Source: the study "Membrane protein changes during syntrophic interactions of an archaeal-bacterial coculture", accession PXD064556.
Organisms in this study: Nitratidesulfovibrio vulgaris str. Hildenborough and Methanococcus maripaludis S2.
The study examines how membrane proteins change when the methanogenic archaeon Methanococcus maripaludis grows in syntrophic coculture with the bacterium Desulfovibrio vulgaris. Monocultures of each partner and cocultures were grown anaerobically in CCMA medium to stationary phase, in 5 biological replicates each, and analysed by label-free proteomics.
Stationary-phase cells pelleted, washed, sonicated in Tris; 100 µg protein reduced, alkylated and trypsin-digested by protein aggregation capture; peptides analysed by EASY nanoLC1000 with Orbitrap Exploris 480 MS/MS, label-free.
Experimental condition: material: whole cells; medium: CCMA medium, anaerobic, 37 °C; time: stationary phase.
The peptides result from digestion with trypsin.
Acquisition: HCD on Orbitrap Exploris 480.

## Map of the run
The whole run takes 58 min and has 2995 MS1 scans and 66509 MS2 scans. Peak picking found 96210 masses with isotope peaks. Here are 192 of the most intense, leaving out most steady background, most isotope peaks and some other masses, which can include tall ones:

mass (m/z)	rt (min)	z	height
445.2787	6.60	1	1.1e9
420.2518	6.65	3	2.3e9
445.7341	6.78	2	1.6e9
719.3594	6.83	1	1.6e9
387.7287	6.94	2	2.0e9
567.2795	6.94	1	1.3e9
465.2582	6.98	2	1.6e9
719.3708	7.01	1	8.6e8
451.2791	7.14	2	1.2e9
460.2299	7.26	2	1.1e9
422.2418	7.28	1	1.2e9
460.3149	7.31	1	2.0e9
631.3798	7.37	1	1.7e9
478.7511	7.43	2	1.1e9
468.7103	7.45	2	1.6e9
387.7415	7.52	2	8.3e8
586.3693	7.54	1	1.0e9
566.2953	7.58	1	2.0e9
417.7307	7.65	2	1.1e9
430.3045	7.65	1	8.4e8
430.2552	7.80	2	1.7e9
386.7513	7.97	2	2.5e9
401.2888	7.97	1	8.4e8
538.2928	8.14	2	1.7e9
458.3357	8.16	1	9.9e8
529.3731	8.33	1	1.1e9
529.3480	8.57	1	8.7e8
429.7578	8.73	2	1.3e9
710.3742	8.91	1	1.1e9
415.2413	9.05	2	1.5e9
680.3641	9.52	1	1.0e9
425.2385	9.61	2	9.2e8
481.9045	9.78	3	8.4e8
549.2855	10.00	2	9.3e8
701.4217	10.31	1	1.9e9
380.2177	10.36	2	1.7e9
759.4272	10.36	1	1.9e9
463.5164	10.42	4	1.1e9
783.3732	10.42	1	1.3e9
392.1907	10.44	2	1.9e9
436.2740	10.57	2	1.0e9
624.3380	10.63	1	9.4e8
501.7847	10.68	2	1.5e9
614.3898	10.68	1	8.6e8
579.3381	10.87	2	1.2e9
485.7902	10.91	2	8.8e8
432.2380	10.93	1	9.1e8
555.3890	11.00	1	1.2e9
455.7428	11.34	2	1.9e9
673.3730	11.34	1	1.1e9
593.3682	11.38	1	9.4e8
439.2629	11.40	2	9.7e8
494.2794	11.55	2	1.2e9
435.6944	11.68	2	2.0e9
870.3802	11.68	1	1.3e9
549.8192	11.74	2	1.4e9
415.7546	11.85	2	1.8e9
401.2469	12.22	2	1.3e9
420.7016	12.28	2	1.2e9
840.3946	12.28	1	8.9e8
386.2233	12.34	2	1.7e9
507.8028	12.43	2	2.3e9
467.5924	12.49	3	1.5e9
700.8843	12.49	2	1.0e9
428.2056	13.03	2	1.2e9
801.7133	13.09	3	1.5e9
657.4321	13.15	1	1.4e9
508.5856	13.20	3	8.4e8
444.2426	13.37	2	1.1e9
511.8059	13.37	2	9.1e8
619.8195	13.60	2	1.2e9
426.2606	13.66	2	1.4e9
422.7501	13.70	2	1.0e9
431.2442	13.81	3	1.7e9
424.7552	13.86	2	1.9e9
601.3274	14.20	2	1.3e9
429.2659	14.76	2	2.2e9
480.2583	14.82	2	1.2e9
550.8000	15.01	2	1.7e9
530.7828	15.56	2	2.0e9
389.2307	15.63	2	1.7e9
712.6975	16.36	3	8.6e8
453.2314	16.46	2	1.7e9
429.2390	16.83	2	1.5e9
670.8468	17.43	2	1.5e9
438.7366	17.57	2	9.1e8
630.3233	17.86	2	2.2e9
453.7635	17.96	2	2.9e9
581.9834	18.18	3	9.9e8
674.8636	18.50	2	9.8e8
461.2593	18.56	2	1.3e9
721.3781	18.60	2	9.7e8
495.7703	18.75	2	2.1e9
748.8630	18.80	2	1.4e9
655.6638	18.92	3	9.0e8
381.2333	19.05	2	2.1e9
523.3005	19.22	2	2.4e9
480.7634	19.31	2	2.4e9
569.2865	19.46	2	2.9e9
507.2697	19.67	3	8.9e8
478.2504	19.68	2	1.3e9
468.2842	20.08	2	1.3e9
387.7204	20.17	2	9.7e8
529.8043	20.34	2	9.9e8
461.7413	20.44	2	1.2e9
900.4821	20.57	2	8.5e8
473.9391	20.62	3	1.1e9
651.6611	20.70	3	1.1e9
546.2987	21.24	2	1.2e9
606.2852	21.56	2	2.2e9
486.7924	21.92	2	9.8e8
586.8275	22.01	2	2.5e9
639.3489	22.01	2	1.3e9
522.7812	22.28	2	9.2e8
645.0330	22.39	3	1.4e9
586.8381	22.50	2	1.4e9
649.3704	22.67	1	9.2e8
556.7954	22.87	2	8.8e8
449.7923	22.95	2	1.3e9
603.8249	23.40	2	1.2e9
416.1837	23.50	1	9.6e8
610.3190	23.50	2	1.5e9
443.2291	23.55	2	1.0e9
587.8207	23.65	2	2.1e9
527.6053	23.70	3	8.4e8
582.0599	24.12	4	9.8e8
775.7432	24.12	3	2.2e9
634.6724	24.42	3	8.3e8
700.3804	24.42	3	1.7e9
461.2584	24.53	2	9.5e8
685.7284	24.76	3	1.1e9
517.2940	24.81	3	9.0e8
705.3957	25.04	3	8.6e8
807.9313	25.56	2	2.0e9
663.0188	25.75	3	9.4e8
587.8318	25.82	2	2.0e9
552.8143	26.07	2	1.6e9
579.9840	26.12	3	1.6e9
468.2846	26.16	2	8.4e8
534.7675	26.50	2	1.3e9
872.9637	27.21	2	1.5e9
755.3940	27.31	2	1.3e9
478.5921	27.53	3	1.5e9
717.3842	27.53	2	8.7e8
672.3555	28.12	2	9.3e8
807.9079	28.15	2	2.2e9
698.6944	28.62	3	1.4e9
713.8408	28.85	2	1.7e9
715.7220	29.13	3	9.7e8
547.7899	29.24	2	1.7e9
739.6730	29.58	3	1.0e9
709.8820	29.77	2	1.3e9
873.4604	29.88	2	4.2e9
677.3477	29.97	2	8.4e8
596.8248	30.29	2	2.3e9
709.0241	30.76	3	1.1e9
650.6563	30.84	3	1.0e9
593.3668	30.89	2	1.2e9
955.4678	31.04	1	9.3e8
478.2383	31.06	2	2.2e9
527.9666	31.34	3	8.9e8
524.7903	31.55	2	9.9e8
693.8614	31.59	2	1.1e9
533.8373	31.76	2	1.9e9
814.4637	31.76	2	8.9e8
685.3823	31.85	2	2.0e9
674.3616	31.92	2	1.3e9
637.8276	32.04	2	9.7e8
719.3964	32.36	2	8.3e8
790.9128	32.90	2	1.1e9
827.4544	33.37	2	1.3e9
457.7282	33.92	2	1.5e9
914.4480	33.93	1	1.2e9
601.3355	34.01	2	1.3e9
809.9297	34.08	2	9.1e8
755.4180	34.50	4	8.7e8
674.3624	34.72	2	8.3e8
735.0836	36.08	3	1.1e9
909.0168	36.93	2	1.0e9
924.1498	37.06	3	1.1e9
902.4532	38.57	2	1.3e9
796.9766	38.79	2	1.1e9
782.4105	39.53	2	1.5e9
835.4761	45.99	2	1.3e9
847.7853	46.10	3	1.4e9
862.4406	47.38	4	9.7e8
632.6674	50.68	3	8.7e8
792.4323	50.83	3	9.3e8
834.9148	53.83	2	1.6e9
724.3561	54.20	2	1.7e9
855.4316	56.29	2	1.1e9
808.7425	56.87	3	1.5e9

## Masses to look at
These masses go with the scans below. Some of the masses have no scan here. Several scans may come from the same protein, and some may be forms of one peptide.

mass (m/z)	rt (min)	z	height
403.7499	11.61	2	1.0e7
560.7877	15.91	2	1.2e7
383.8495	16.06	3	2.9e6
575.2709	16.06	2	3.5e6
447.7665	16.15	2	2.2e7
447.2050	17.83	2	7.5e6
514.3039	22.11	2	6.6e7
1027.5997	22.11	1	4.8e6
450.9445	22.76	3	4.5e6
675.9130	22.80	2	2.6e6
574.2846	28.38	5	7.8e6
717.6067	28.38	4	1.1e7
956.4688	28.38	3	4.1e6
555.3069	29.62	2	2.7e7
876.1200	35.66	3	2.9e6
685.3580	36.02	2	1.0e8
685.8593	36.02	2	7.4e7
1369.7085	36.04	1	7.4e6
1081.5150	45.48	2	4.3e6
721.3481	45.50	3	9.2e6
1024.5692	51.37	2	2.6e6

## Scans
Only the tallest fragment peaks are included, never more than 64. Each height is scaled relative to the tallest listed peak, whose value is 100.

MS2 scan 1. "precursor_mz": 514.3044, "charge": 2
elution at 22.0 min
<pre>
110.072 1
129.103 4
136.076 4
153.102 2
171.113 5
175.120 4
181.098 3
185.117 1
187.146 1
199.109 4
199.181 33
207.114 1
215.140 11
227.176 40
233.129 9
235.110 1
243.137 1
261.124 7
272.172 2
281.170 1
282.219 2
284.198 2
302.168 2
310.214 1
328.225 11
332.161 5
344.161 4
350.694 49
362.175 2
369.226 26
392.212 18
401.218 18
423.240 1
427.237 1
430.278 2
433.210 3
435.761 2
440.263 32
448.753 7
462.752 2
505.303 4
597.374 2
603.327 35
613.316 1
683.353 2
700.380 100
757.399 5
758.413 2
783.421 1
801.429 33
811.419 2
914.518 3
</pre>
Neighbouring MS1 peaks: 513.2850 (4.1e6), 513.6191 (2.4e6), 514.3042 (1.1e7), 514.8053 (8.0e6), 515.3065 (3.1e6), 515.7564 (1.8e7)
Fragment ions: 136.076 -> immonium Y | 171.113 -> int TP-CO | 175.120 -> y1 | 181.098 -> int TP-H2O | 187.146 -> int LT-CO | 199.109 -> int TP | 199.181 -> a2 | 207.114 -> int YA-CO | 215.140 -> int LT | 227.176 -> b2 | 233.129 -> int PY-CO | 235.110 -> int YA | 261.124 -> int PY | 272.172 -> y2 | 302.168 -> y5²⁺ | 310.214 -> b3-H2O | 328.225 -> b3 | 332.161 -> int PYA | 344.161 -> int TPY-H2O | 350.694 -> y6²⁺ | 362.175 -> int TPY | 369.226 -> y3 | 392.212 -> y7-H2O²⁺ | 401.218 -> y7²⁺ | 423.240 -> y4-NH3 | 433.210 -> int TPYA | 440.263 -> y4 | 448.753 -> y8-H2O²⁺ | 603.327 -> y5 | 683.353 -> y6-NH3 | 700.380 -> y6 | 783.421 -> y7-H2O | 801.429 -> y7 | 914.518 -> y8
Ranking:
  LLTPYAPPR	0.99
Source protein: Transcriptional regulator, TetR family (DVU_1690, Q72BE6, Nitratidesulfovibrio vulgaris)

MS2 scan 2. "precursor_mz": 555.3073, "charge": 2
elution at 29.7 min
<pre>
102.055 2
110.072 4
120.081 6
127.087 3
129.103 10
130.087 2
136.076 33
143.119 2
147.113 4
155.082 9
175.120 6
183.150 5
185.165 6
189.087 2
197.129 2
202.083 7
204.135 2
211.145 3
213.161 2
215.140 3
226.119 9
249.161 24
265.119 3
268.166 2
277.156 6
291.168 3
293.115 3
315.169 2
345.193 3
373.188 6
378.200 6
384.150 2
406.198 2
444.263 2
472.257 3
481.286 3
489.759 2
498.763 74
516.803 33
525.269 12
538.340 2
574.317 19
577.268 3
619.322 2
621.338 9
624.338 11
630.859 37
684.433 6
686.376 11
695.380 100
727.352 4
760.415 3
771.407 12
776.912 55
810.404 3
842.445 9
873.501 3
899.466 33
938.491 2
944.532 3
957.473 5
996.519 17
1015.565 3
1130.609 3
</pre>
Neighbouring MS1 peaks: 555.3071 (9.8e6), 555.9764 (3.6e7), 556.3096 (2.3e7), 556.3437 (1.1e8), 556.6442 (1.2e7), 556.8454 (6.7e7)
Fragment ions: 120.081 -> immonium F | 129.103 -> y1-H2O | 130.087 -> y1-NH3 | 147.113 -> y1 | 183.150 -> a2 | 204.135 -> y2 | 211.145 -> b2 | 226.119 -> int PGA | 268.166 -> b3 | 291.168 -> y3 | 373.188 -> int PGAF | 378.200 -> y4 | 472.257 -> int PGAFV | 489.759 -> y10-H2O²⁺ | 498.763 -> y10²⁺ | 525.269 -> y5 | 619.322 -> int PGAFVF | 624.338 -> y6 | 771.407 -> y7 | 842.445 -> y8 | 899.466 -> y9 | 996.519 -> y10
Ranking:
  IPGAFVFSSGK	0.99
Source protein: Glutamate synthase, amidotransferase subunit, putative (DVU_1822, Q72B17, Nitratidesulfovibrio vulgaris)

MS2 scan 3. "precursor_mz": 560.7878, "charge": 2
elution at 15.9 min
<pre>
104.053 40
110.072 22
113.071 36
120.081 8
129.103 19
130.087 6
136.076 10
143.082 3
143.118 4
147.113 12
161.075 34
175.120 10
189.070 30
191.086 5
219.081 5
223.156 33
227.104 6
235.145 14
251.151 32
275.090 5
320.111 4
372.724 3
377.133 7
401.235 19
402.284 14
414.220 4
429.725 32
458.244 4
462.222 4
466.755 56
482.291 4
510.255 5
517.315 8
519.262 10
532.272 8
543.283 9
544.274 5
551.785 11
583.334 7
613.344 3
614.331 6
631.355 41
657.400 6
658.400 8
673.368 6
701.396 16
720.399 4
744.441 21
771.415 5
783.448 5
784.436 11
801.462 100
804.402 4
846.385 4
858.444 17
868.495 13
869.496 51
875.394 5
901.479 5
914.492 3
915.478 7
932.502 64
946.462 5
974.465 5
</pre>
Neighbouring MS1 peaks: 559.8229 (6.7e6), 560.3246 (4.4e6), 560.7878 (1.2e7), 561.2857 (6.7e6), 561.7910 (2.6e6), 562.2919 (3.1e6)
Fragment ions: 104.053 -> immonium M | 129.103 -> y1-H2O | 130.087 -> y1-NH3 | 147.113 -> y1 | 161.075 -> a2 | 189.070 -> b2 | 320.111 -> b3 | 372.724 -> y6²⁺ | 377.133 -> b4 | 401.235 -> y7²⁺ | 402.284 -> y3 | 458.244 -> y8-NH3²⁺ | 466.755 -> y8²⁺ | 517.315 -> y4 | 532.272 -> y9²⁺ | 551.785 -> precursor-H2O²⁺ | 613.344 -> y5-H2O | 614.331 -> y5-NH3 | 631.355 -> y5 | 744.441 -> y6 | 783.448 -> y7-H2O | 784.436 -> y7-NH3 | 801.462 -> y7 | 875.394 -> b8 | 914.492 -> y8-H2O | 915.478 -> y8-NH3 | 932.502 -> y8 | 946.462 -> a9 | 974.465 -> b9
Ranking:
  GMMGLNDRVK	0.99
Source protein: Glutamate synthase, amidotransferase subunit, putative (DVU_1822, Q72B17, Nitratidesulfovibrio vulgaris)

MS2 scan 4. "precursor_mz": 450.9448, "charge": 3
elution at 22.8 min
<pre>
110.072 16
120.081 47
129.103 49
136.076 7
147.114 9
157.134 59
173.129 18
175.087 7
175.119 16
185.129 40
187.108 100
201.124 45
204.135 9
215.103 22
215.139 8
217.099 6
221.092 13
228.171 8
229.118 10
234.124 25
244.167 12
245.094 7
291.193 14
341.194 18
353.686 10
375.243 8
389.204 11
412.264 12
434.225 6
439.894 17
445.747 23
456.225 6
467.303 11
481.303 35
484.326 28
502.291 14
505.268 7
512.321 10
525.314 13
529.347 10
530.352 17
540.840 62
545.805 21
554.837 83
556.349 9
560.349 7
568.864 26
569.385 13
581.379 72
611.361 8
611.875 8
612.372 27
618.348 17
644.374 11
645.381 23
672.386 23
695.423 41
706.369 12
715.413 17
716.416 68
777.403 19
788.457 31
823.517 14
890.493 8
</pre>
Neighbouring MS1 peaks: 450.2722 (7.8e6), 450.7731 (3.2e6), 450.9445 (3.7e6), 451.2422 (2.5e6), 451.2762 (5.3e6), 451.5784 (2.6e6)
Fragment ions: 175.119 -> y1 | 187.108 -> a2 | 215.103 -> b2 | 291.193 -> y5²⁺ | 412.264 -> y7²⁺ | 467.303 -> y4-NH3 | 484.326 -> y4 | 512.321 -> y9²⁺ | 560.349 -> y10-NH3²⁺ | 568.864 -> y10²⁺ | 581.379 -> y5 | 695.423 -> y6 | 823.517 -> y7
Ranking:
  DVLTVKNPPLVR	0.99
Source protein: Glutamate synthase, amidotransferase subunit, putative (DVU_1822, Q72B17, Nitratidesulfovibrio vulgaris)

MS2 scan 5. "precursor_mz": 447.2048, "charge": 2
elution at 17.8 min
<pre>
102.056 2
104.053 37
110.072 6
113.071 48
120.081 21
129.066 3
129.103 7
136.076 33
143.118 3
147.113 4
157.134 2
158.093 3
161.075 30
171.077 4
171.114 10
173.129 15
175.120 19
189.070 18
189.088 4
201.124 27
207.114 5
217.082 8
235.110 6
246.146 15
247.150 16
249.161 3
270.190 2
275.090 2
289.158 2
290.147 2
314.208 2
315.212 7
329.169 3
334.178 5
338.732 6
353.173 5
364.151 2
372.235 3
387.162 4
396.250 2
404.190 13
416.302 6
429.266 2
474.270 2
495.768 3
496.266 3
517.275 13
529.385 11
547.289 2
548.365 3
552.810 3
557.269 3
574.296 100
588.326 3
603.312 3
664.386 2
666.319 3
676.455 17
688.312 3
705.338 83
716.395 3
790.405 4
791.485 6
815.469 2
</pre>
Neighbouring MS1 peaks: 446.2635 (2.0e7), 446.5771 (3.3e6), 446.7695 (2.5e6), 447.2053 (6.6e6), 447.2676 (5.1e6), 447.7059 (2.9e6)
Relative to scan 3, the neutral mass is about 227.17 Da lighter. Shared peaks include that scan's b2. Shifted by that mass: scan 3's y3 to 175.120 (y1 here), y4 to 290.147 (y2 here), y5 to 404.190 (y3 here), y6 to 517.275 (y4 here), y7 to 574.296 (y5 here).
Fragment ions: 104.053 -> immonium M | 143.118 -> int GL-CO | 158.093 -> y1-NH3 | 161.075 -> a2 | 171.114 -> int GL | 175.120 -> y1 | 189.070 -> b2 | 290.147 -> y2 | 353.173 -> y6²⁺ | 387.162 -> y3-NH3 | 404.190 -> y3 | 517.275 -> y4 | 557.269 -> y5-NH3 | 574.296 -> y5 | 688.312 -> y6-NH3 | 705.338 -> y6
Ranking:
  GMMGLNDR	0.99
Source protein: Glutamate synthase, amidotransferase subunit, putative (DVU_1822, Q72B17, Nitratidesulfovibrio vulgaris)
Another precursor seems to contribute: GTTEHVIEEVAR (3+), giving 474.270 -> y4 | 603.312 -> y5 | 716.395 -> y6 | 815.469 -> y7

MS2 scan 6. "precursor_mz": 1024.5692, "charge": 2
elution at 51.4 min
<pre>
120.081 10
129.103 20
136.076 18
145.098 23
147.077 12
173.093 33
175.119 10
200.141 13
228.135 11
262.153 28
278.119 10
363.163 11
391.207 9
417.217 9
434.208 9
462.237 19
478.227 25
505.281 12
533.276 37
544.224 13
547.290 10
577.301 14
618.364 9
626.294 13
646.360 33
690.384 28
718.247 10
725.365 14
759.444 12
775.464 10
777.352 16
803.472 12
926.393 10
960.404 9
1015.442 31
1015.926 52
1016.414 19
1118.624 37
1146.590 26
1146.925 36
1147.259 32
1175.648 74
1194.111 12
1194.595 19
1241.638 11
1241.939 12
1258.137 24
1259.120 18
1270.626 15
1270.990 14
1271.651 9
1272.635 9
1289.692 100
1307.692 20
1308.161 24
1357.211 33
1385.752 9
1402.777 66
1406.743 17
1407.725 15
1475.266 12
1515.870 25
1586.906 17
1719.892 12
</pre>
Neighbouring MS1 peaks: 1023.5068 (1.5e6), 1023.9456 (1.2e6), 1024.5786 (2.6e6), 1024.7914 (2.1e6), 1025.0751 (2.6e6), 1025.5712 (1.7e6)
Fragment ions: 120.081 -> immonium F | 136.076 -> immonium Y | 175.119 -> y1 | 200.141 -> int LN-CO | 228.135 -> int LN | 262.153 -> y2 | 462.237 -> b5 | 478.227 -> y4 | 505.281 -> a6 | 533.276 -> b6 | 577.301 -> y5 | 618.364 -> a7 | 646.360 -> b7 | 690.384 -> y6 | 759.444 -> b8 | 803.472 -> y7 | 1118.624 -> y10 | 1175.648 -> y11 | 1289.692 -> y12 | 1385.752 -> y13-NH3 | 1402.777 -> y13 | 1515.870 -> y14 | 1586.906 -> y15
Ranking:
  AVYGAALLNGPFAILVTDSR	0.99
Source protein: Glutamate synthase, amidotransferase subunit, putative (DVU_1822, Q72B17, Nitratidesulfovibrio vulgaris)

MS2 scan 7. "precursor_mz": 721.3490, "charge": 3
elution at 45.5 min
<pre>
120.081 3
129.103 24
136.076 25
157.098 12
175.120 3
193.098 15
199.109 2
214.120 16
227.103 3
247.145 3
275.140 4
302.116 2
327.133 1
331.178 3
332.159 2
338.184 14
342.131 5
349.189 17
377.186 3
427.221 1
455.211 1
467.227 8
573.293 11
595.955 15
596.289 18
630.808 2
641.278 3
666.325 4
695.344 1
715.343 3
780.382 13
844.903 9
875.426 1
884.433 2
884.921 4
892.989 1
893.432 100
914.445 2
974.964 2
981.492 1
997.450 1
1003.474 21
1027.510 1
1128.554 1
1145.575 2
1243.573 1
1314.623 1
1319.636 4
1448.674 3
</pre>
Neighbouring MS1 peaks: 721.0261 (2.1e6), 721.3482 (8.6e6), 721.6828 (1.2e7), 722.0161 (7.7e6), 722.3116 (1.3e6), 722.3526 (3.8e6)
Fragment ions: 120.081 -> immonium F | 129.103 -> a2 | 136.076 -> immonium Y | 157.098 -> b2 | 175.120 -> y1 | 199.109 -> int PE-CO | 214.120 -> b3 | 227.103 -> int PE | 338.184 -> y2 | 342.131 -> int PED | 349.189 -> a4 | 377.186 -> b4 | 467.227 -> y3 | 573.293 -> y8²⁺ | 630.808 -> y9²⁺ | 641.278 -> int PEDIAD | 666.325 -> y10²⁺ | 695.344 -> y5 | 715.343 -> precursor-H2O³⁺ | 780.382 -> y12²⁺ | 844.903 -> y13²⁺ | 884.921 -> y14-NH3²⁺ | 893.432 -> y14²⁺ | 974.964 -> y15²⁺ | 981.492 -> y7-NH3 | 1003.474 -> y16²⁺ | 1128.554 -> y8-NH3 | 1145.575 -> y8 | 1243.573 -> y9-NH3 | 1314.623 -> y10-NH3
Ranking:
  GVGYPEDIADFFRLDEYR	0.99
Source protein: Glutamate synthase, amidotransferase subunit, putative (DVU_1822, Q72B17, Nitratidesulfovibrio vulgaris)

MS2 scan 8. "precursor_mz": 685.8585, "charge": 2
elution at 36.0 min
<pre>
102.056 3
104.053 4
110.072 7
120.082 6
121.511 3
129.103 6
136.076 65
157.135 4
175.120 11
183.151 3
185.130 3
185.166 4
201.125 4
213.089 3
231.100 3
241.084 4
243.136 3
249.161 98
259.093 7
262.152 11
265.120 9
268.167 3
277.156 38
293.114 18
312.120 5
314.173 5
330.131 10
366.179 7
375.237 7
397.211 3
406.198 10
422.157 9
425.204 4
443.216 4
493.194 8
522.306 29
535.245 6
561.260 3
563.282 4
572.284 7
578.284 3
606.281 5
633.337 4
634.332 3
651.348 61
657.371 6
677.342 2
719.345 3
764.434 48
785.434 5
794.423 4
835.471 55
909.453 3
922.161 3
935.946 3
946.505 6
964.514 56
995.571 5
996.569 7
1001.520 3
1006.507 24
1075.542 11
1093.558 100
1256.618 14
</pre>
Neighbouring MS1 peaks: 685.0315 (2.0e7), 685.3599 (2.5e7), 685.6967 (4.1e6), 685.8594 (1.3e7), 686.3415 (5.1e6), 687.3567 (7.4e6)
Fragment ions: 102.056 -> immonium E | 120.082 -> immonium F | 136.076 -> immonium Y | 157.135 -> int AI-CO | 175.120 -> y1 | 185.130 -> int AI | 201.125 -> int IS | 231.100 -> int EE-CO | 241.084 -> int EE-H2O | 243.136 -> int IE | 249.161 -> a2 | 259.093 -> int EE | 262.152 -> y2 | 265.120 -> int YE-CO | 277.156 -> b2 | 293.114 -> int YE | 312.120 -> int EEA-H2O | 314.173 -> int EAI | 330.131 -> int EEA | 375.237 -> y3 | 406.198 -> b3 | 422.157 -> int YEE | 443.216 -> int EEAI | 493.194 -> int YEEA | 522.306 -> y4 | 535.245 -> b4 | 578.284 -> a5 | 606.281 -> b5 | 633.337 -> y5-H2O | 651.348 -> y5 | 764.434 -> y6 | 835.471 -> y7 | 946.505 -> y8-H2O | 964.514 -> y8 | 1075.542 -> y9-H2O | 1093.558 -> y9 | 1256.618 -> y10
Ranking:
  LYEEAIEFISR picked at isotope +1	0.99
Source protein: Transcriptional regulator, TetR family (DVU_1690, Q72BE6, Nitratidesulfovibrio vulgaris)

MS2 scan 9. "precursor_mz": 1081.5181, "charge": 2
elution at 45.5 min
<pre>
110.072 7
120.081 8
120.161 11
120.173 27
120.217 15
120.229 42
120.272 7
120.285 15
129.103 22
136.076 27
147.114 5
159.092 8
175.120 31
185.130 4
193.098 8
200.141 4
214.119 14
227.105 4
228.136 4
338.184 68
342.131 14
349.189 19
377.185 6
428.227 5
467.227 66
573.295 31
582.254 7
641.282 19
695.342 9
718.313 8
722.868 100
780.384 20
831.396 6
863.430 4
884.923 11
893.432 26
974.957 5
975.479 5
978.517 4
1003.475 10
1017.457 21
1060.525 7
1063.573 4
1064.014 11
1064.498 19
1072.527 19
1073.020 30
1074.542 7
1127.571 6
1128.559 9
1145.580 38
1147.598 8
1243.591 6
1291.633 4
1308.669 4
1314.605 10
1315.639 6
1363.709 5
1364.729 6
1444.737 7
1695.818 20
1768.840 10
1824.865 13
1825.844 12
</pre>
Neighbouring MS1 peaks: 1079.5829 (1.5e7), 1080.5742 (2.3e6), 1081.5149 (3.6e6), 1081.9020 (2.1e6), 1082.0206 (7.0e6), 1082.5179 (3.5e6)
Same neutral mass as scan 7, in a different charge state and at about the same time. Recurring here: that scan's y2, y3, y5, y8, y12²⁺, y14²⁺, y15²⁺ and y16²⁺.
Fragment ions: 120.081 -> immonium F | 129.103 -> a2 | 136.076 -> immonium Y | 175.120 -> y1 | 185.130 -> int IA | 214.119 -> b3 | 227.105 -> int PE | 338.184 -> y2 | 342.131 -> int PED | 349.189 -> a4 | 377.185 -> b4 | 467.227 -> y3 | 582.254 -> y4 | 641.282 -> int PEDIAD | 695.342 -> y5 | 718.313 -> b7 | 722.868 -> y11²⁺ | 780.384 -> y12²⁺ | 831.396 -> b8 | 884.923 -> y14-NH3²⁺ | 893.432 -> y14²⁺ | 974.957 -> y15²⁺ | 1003.475 -> y16²⁺ | 1017.457 -> b10 | 1072.527 -> precursor-H2O²⁺ | 1073.020 -> precursor-NH3²⁺ | 1127.571 -> y8-H2O | 1128.559 -> y8-NH3 | 1145.580 -> y8 | 1243.591 -> y9-NH3 | 1314.605 -> y10-NH3 | 1444.737 -> y11 | 1695.818 -> b15 | 1768.840 -> y14-NH3 | 1824.865 -> b16
Ranking:
  GVGYPEDIADFFRLDEYR	0.99
Source protein: Glutamate synthase, amidotransferase subunit, putative (DVU_1822, Q72B17, Nitratidesulfovibrio vulgaris)

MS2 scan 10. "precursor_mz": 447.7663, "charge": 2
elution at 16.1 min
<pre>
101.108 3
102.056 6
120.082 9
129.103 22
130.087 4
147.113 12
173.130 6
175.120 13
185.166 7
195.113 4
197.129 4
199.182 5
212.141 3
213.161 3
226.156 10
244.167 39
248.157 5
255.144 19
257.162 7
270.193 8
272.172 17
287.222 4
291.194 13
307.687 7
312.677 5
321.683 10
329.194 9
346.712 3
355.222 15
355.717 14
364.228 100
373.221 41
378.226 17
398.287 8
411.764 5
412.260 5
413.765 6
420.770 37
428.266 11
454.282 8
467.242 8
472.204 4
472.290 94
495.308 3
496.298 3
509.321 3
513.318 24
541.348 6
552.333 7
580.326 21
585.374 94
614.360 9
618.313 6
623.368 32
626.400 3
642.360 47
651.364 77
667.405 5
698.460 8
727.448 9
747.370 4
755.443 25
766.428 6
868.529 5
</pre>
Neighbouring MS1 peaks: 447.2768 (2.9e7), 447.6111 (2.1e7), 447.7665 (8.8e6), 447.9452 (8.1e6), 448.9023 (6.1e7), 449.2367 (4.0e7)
Fragment ions: 101.108 -> immonium K | 120.082 -> immonium F | 129.103 -> y1-H2O | 130.087 -> y1-NH3 | 147.113 -> y1 | 226.156 -> y2-H2O | 244.167 -> y2 | 467.242 -> b3 | 552.333 -> a4 | 580.326 -> b4 | 623.368 -> a5 | 651.364 -> b5
Ranking:
  RYFLAPK	0.90
Source protein: Glutamate synthase, amidotransferase subunit, putative (DVU_1822, Q72B17, Nitratidesulfovibrio vulgaris)
Another precursor seems to contribute: RLKDEILVTPR (3+), giving 175.120 -> y1 | 270.193 -> b2 | 272.172 -> y2 | 373.221 -> y3 | 398.287 -> b3 | 472.290 -> y4 | 513.318 -> b4 | 585.374 -> y5 | 642.360 -> b5 | 698.460 -> y6 | 755.443 -> b6 | 868.529 -> b7

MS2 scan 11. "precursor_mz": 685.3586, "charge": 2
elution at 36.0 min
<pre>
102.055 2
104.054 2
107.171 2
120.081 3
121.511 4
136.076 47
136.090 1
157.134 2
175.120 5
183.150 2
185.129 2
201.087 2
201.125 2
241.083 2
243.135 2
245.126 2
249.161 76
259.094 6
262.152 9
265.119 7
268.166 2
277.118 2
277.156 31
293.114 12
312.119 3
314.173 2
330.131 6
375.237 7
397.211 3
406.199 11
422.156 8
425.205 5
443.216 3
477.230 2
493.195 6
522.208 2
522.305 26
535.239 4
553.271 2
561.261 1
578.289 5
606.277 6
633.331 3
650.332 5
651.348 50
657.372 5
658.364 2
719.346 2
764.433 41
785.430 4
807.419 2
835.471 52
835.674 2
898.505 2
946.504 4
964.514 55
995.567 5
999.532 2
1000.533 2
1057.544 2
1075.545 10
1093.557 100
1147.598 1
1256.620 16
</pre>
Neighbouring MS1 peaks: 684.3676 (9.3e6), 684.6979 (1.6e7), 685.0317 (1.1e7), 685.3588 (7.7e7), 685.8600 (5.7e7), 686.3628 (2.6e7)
Fragment ions: 102.055 -> immonium E | 120.081 -> immonium F | 136.076 -> immonium Y | 157.134 -> int AI-CO | 175.120 -> y1 | 185.129 -> int AI | 201.087 -> int EA | 201.125 -> int IS | 241.083 -> int EE-H2O | 243.135 -> int IE | 245.126 -> y2-NH3 | 249.161 -> a2 | 259.094 -> int EE | 262.152 -> y2 | 265.119 -> int YE-CO | 277.118 -> int EF | 277.156 -> b2 | 293.114 -> int YE | 312.119 -> int EEA-H2O | 314.173 -> int EAI | 330.131 -> int EEA | 375.237 -> y3 | 406.199 -> b3 | 422.156 -> int YEE | 443.216 -> int EEAI | 493.195 -> int YEEA | 522.305 -> y4 | 535.239 -> b4 | 578.289 -> a5 | 606.277 -> b5 | 651.348 -> y5 | 764.433 -> y6 | 835.471 -> y7 | 946.504 -> y8-H2O | 964.514 -> y8 | 1075.545 -> y9-H2O | 1093.557 -> y9 | 1256.620 -> y10
Ranking:
  LYEEAIEFISR	0.99
Source protein: Transcriptional regulator, TetR family (DVU_1690, Q72BE6, Nitratidesulfovibrio vulgaris)

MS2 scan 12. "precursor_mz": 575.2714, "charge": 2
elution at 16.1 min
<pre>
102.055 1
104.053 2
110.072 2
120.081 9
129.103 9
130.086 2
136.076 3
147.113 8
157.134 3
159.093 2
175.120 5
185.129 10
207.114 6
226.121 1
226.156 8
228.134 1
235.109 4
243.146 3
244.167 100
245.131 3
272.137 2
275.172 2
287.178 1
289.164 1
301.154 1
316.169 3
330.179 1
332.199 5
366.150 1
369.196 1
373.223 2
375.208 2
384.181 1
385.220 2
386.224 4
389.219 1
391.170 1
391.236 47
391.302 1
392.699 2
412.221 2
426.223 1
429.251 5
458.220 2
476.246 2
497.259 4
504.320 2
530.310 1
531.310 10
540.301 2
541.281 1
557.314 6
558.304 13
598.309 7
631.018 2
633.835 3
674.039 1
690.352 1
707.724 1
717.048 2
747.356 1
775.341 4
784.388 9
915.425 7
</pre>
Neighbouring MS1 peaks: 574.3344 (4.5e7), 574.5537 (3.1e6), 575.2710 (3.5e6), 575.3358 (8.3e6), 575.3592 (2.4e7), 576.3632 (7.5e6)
Fragment ions: 104.053 -> immonium M | 110.072 -> immonium H | 136.076 -> immonium Y | 159.093 -> immonium W | 175.120 -> y1 | 207.114 -> a2 | 235.109 -> b2 | 272.137 -> y2-NH3 | 289.164 -> y2 | 366.150 -> b3 | 384.181 -> y6-NH3²⁺ | 392.699 -> y6²⁺ | 426.223 -> y3 | 458.220 -> y7²⁺ | 497.259 -> y4 | 598.309 -> y5 | 784.388 -> y6 | 915.425 -> y7
Ranking:
  AYMWTAHNR	0.99
Source protein: Glutamate synthase, amidotransferase subunit, putative (DVU_1822, Q72B17, Nitratidesulfovibrio vulgaris)

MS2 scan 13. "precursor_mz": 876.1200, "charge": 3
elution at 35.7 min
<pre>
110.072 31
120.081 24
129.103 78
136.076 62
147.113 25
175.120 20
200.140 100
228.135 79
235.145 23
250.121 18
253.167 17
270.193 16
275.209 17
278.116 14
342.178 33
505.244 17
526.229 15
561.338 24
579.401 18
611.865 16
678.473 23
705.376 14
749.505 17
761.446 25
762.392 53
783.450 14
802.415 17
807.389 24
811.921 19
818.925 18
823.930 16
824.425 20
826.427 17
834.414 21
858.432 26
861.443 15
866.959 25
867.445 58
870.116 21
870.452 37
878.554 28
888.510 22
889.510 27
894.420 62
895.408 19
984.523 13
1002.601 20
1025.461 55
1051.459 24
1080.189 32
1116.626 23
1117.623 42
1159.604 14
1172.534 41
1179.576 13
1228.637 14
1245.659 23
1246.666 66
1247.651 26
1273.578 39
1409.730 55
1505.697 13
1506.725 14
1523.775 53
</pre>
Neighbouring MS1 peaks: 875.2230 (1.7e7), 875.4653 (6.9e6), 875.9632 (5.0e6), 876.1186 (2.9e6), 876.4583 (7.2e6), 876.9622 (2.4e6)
Fragment ions: 120.081 -> immonium F | 175.120 -> y1 | 253.167 -> b2-NH3 | 270.193 -> b2 | 561.338 -> b10²⁺ | 579.401 -> b5 | 611.865 -> b11²⁺ | 678.473 -> b6 | 749.505 -> b7 | 807.389 -> y7 | 866.959 -> b15²⁺ | 870.116 -> precursor-H2O³⁺ | 870.452 -> precursor-NH3³⁺ | 878.554 -> b8 | 894.420 -> y8 | 1025.461 -> y9 | 1172.534 -> y10 | 1273.578 -> y11
Ranking:
  LRPLVVAEKDTMTFMSSEESSIR	0.99
Source protein: Glutamate synthase, amidotransferase subunit, putative (DVU_1822, Q72B17, Nitratidesulfovibrio vulgaris)

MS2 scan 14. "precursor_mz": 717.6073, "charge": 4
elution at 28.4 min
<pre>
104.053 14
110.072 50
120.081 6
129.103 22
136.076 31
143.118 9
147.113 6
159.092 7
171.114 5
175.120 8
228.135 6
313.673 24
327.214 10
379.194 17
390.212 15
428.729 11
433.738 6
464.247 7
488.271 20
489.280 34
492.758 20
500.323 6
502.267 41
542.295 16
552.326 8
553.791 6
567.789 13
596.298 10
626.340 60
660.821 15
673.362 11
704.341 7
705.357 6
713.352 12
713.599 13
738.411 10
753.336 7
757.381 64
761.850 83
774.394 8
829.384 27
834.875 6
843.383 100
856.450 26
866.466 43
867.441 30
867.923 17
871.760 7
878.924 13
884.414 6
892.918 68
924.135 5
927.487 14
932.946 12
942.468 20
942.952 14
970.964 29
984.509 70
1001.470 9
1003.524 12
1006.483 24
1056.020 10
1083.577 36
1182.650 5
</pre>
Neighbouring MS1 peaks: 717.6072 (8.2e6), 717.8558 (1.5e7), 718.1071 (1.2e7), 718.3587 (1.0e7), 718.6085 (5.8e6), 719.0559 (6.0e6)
Fragment ions: 104.053 -> immonium M | 110.072 -> immonium H | 136.076 -> immonium Y | 143.118 -> a2 | 159.092 -> immonium W | 171.114 -> b2 | 175.120 -> y1 | 228.135 -> int VGA | 313.673 -> y5²⁺ | 327.214 -> b3 | 379.194 -> y6²⁺ | 390.212 -> y3 | 428.729 -> y7²⁺ | 433.738 -> b7²⁺ | 464.247 -> y8²⁺ | 489.280 -> y4 | 492.758 -> y9²⁺ | 502.267 -> b8²⁺ | 542.295 -> y10²⁺ | 552.326 -> b5 | 567.789 -> b9²⁺ | 596.298 -> b10²⁺ | 626.340 -> y5 | 660.821 -> b11²⁺ | 673.362 -> y12²⁺ | 704.341 -> b12²⁺ | 713.352 -> precursor-NH3⁴⁺ | 713.599 -> precursor-NH3⁴⁺ isotope | 738.411 -> b6 | 753.336 -> b13-NH3²⁺ | 757.381 -> y6 | 761.850 -> b13²⁺ | 774.394 -> y14²⁺ | 834.875 -> b14-NH3²⁺ | 843.383 -> b14²⁺ | 856.450 -> y7 | 866.466 -> b7 | 892.918 -> b15²⁺ | 927.487 -> y8 | 932.946 -> y17²⁺ | 970.964 -> b17²⁺ | 984.509 -> y9 | 1001.470 -> y18²⁺ | 1003.524 -> b8 | 1006.483 -> b18²⁺ | 1056.020 -> b19²⁺ | 1083.577 -> y10 | 1182.650 -> y11
Ranking:
  AVRPQWQHMGESDYVVGAVMHVNTR	0.99
Source protein: Glutamate synthase, amidotransferase subunit, putative (DVU_1822, Q72B17, Nitratidesulfovibrio vulgaris)

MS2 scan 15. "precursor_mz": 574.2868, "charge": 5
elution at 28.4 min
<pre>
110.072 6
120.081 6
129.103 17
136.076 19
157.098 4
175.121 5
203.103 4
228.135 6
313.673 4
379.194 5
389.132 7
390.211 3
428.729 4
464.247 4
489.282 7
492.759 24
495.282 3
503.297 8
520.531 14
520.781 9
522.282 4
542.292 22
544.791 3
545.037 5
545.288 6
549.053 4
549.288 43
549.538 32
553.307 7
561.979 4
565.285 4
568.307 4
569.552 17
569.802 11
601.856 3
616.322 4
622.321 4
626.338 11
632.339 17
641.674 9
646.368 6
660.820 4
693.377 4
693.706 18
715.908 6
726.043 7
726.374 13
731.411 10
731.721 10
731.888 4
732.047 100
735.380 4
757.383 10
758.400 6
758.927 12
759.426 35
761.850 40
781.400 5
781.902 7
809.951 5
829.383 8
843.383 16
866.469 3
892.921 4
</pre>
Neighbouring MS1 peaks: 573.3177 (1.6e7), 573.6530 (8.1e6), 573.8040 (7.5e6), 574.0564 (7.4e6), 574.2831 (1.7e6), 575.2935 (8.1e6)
Same neutral mass as scan 14, in a different charge state and at about the same time. The peaks in common include scan 14's y5, y5²⁺, y6, y6²⁺, y7²⁺, y8²⁺, y9²⁺ and y10²⁺.
Fragment ions: 110.072 -> immonium H | 136.076 -> immonium Y | 175.121 -> y1 | 228.135 -> int VGA | 313.673 -> y5²⁺ | 379.194 -> y6²⁺ | 389.132 -> int GESD | 390.211 -> y3 | 428.729 -> y7²⁺ | 464.247 -> y8²⁺ | 489.282 -> y4 | 492.759 -> y9²⁺ | 542.292 -> y10²⁺ | 626.338 -> y5 | 660.820 -> b11²⁺ | 757.383 -> y6 | 761.850 -> b13²⁺ | 843.383 -> b14²⁺ | 866.469 -> b7 | 892.921 -> b15²⁺
Ranking:
  AVRPQWQHMGESDYVVGAVMHVNTR	0.99
Source protein: Glutamate synthase, amidotransferase subunit, putative (DVU_1822, Q72B17, Nitratidesulfovibrio vulgaris)

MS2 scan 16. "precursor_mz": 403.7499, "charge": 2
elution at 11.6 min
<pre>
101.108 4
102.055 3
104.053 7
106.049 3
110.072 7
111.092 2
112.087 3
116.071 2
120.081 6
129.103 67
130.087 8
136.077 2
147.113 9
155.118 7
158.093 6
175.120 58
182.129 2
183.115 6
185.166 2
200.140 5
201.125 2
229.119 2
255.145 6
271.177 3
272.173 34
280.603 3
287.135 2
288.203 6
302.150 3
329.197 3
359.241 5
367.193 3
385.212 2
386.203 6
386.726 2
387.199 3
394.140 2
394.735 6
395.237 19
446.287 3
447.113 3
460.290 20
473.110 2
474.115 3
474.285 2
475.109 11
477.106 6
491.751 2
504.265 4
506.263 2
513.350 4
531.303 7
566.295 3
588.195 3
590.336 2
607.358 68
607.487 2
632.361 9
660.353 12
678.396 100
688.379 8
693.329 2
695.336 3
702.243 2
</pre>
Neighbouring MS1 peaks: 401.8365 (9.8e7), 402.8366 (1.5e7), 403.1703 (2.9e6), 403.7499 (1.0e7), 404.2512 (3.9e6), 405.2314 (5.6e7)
Fragment ions: 101.108 -> a1 | 112.087 -> immonium R-NH3 | 120.081 -> immonium F | 158.093 -> y1-NH3 | 175.120 -> y1 | 182.129 -> b2-H2O | 183.115 -> b2-NH3 | 200.140 -> b2 | 271.177 -> y2-NH3 | 288.203 -> y2 | 329.197 -> b3-H2O | 359.241 -> y3 | 395.237 -> precursor-NH3²⁺ | 460.290 -> y4 | 590.336 -> y5-NH3 | 607.358 -> y5 | 678.396 -> y6
Ranking:
  KAFTALR	0.99
Source protein: Glutamate synthase, amidotransferase subunit, putative (DVU_1822, Q72B17, Nitratidesulfovibrio vulgaris)

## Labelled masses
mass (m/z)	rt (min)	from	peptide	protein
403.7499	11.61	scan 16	KAFTALR	Glutamate synthase, amidotransferase subunit, putative (Q72B17)
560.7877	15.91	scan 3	GMMGLNDRVK	Glutamate synthase, amidotransferase subunit, putative (Q72B17)
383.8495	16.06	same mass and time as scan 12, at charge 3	AYMWTAHNR	Glutamate synthase, amidotransferase subunit, putative (Q72B17)
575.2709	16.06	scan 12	AYMWTAHNR	Glutamate synthase, amidotransferase subunit, putative (Q72B17)
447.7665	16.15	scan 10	RYFLAPK	Glutamate synthase, amidotransferase subunit, putative (Q72B17)
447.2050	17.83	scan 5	GMMGLNDR	Glutamate synthase, amidotransferase subunit, putative (Q72B17)
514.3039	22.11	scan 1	LLTPYAPPR	Transcriptional regulator, TetR family (Q72BE6)
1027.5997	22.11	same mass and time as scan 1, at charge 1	LLTPYAPPR	Transcriptional regulator, TetR family (Q72BE6)
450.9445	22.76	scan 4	DVLTVKNPPLVR	Glutamate synthase, amidotransferase subunit, putative (Q72B17)
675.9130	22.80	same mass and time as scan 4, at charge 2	DVLTVKNPPLVR	Glutamate synthase, amidotransferase subunit, putative (Q72B17)
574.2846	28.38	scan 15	AVRPQWQHMGESDYVVGAVMHVNTR	Glutamate synthase, amidotransferase subunit, putative (Q72B17)
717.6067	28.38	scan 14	AVRPQWQHMGESDYVVGAVMHVNTR	Glutamate synthase, amidotransferase subunit, putative (Q72B17)
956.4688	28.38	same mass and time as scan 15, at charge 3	AVRPQWQHMGESDYVVGAVMHVNTR	Glutamate synthase, amidotransferase subunit, putative (Q72B17)
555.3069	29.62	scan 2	IPGAFVFSSGK	Glutamate synthase, amidotransferase subunit, putative (Q72B17)
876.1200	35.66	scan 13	LRPLVVAEKDTMTFMSSEESSIR	Glutamate synthase, amidotransferase subunit, putative (Q72B17)
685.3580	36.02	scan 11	LYEEAIEFISR	Transcriptional regulator, TetR family (Q72BE6)
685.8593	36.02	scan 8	LYEEAIEFISR picked at isotope +1	Transcriptional regulator, TetR family (Q72BE6)
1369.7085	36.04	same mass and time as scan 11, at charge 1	LYEEAIEFISR	Transcriptional regulator, TetR family (Q72BE6)
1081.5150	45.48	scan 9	GVGYPEDIADFFRLDEYR	Glutamate synthase, amidotransferase subunit, putative (Q72B17)
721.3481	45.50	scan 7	GVGYPEDIADFFRLDEYR	Glutamate synthase, amidotransferase subunit, putative (Q72B17)
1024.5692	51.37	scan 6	AVYGAALLNGPFAILVTDSR	Glutamate synthase, amidotransferase subunit, putative (Q72B17)

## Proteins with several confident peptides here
- Scans 1, 8 and 11: 2 peptides of Transcriptional regulator, TetR family (DVU_1690, Q72BE6, Nitratidesulfovibrio vulgaris). These scans cover residues 166-185 of its 189 residues.
- Scans 2, 3, 4, 5, 6, 7, 9, 10, 12, 13, 14, 15 and 16: 11 peptides of Glutamate synthase, amidotransferase subunit, putative (DVU_1822, Q72B17, Nitratidesulfovibrio vulgaris). These scans cover residues 101-155, 162-188 and 281-340 of its 364 residues.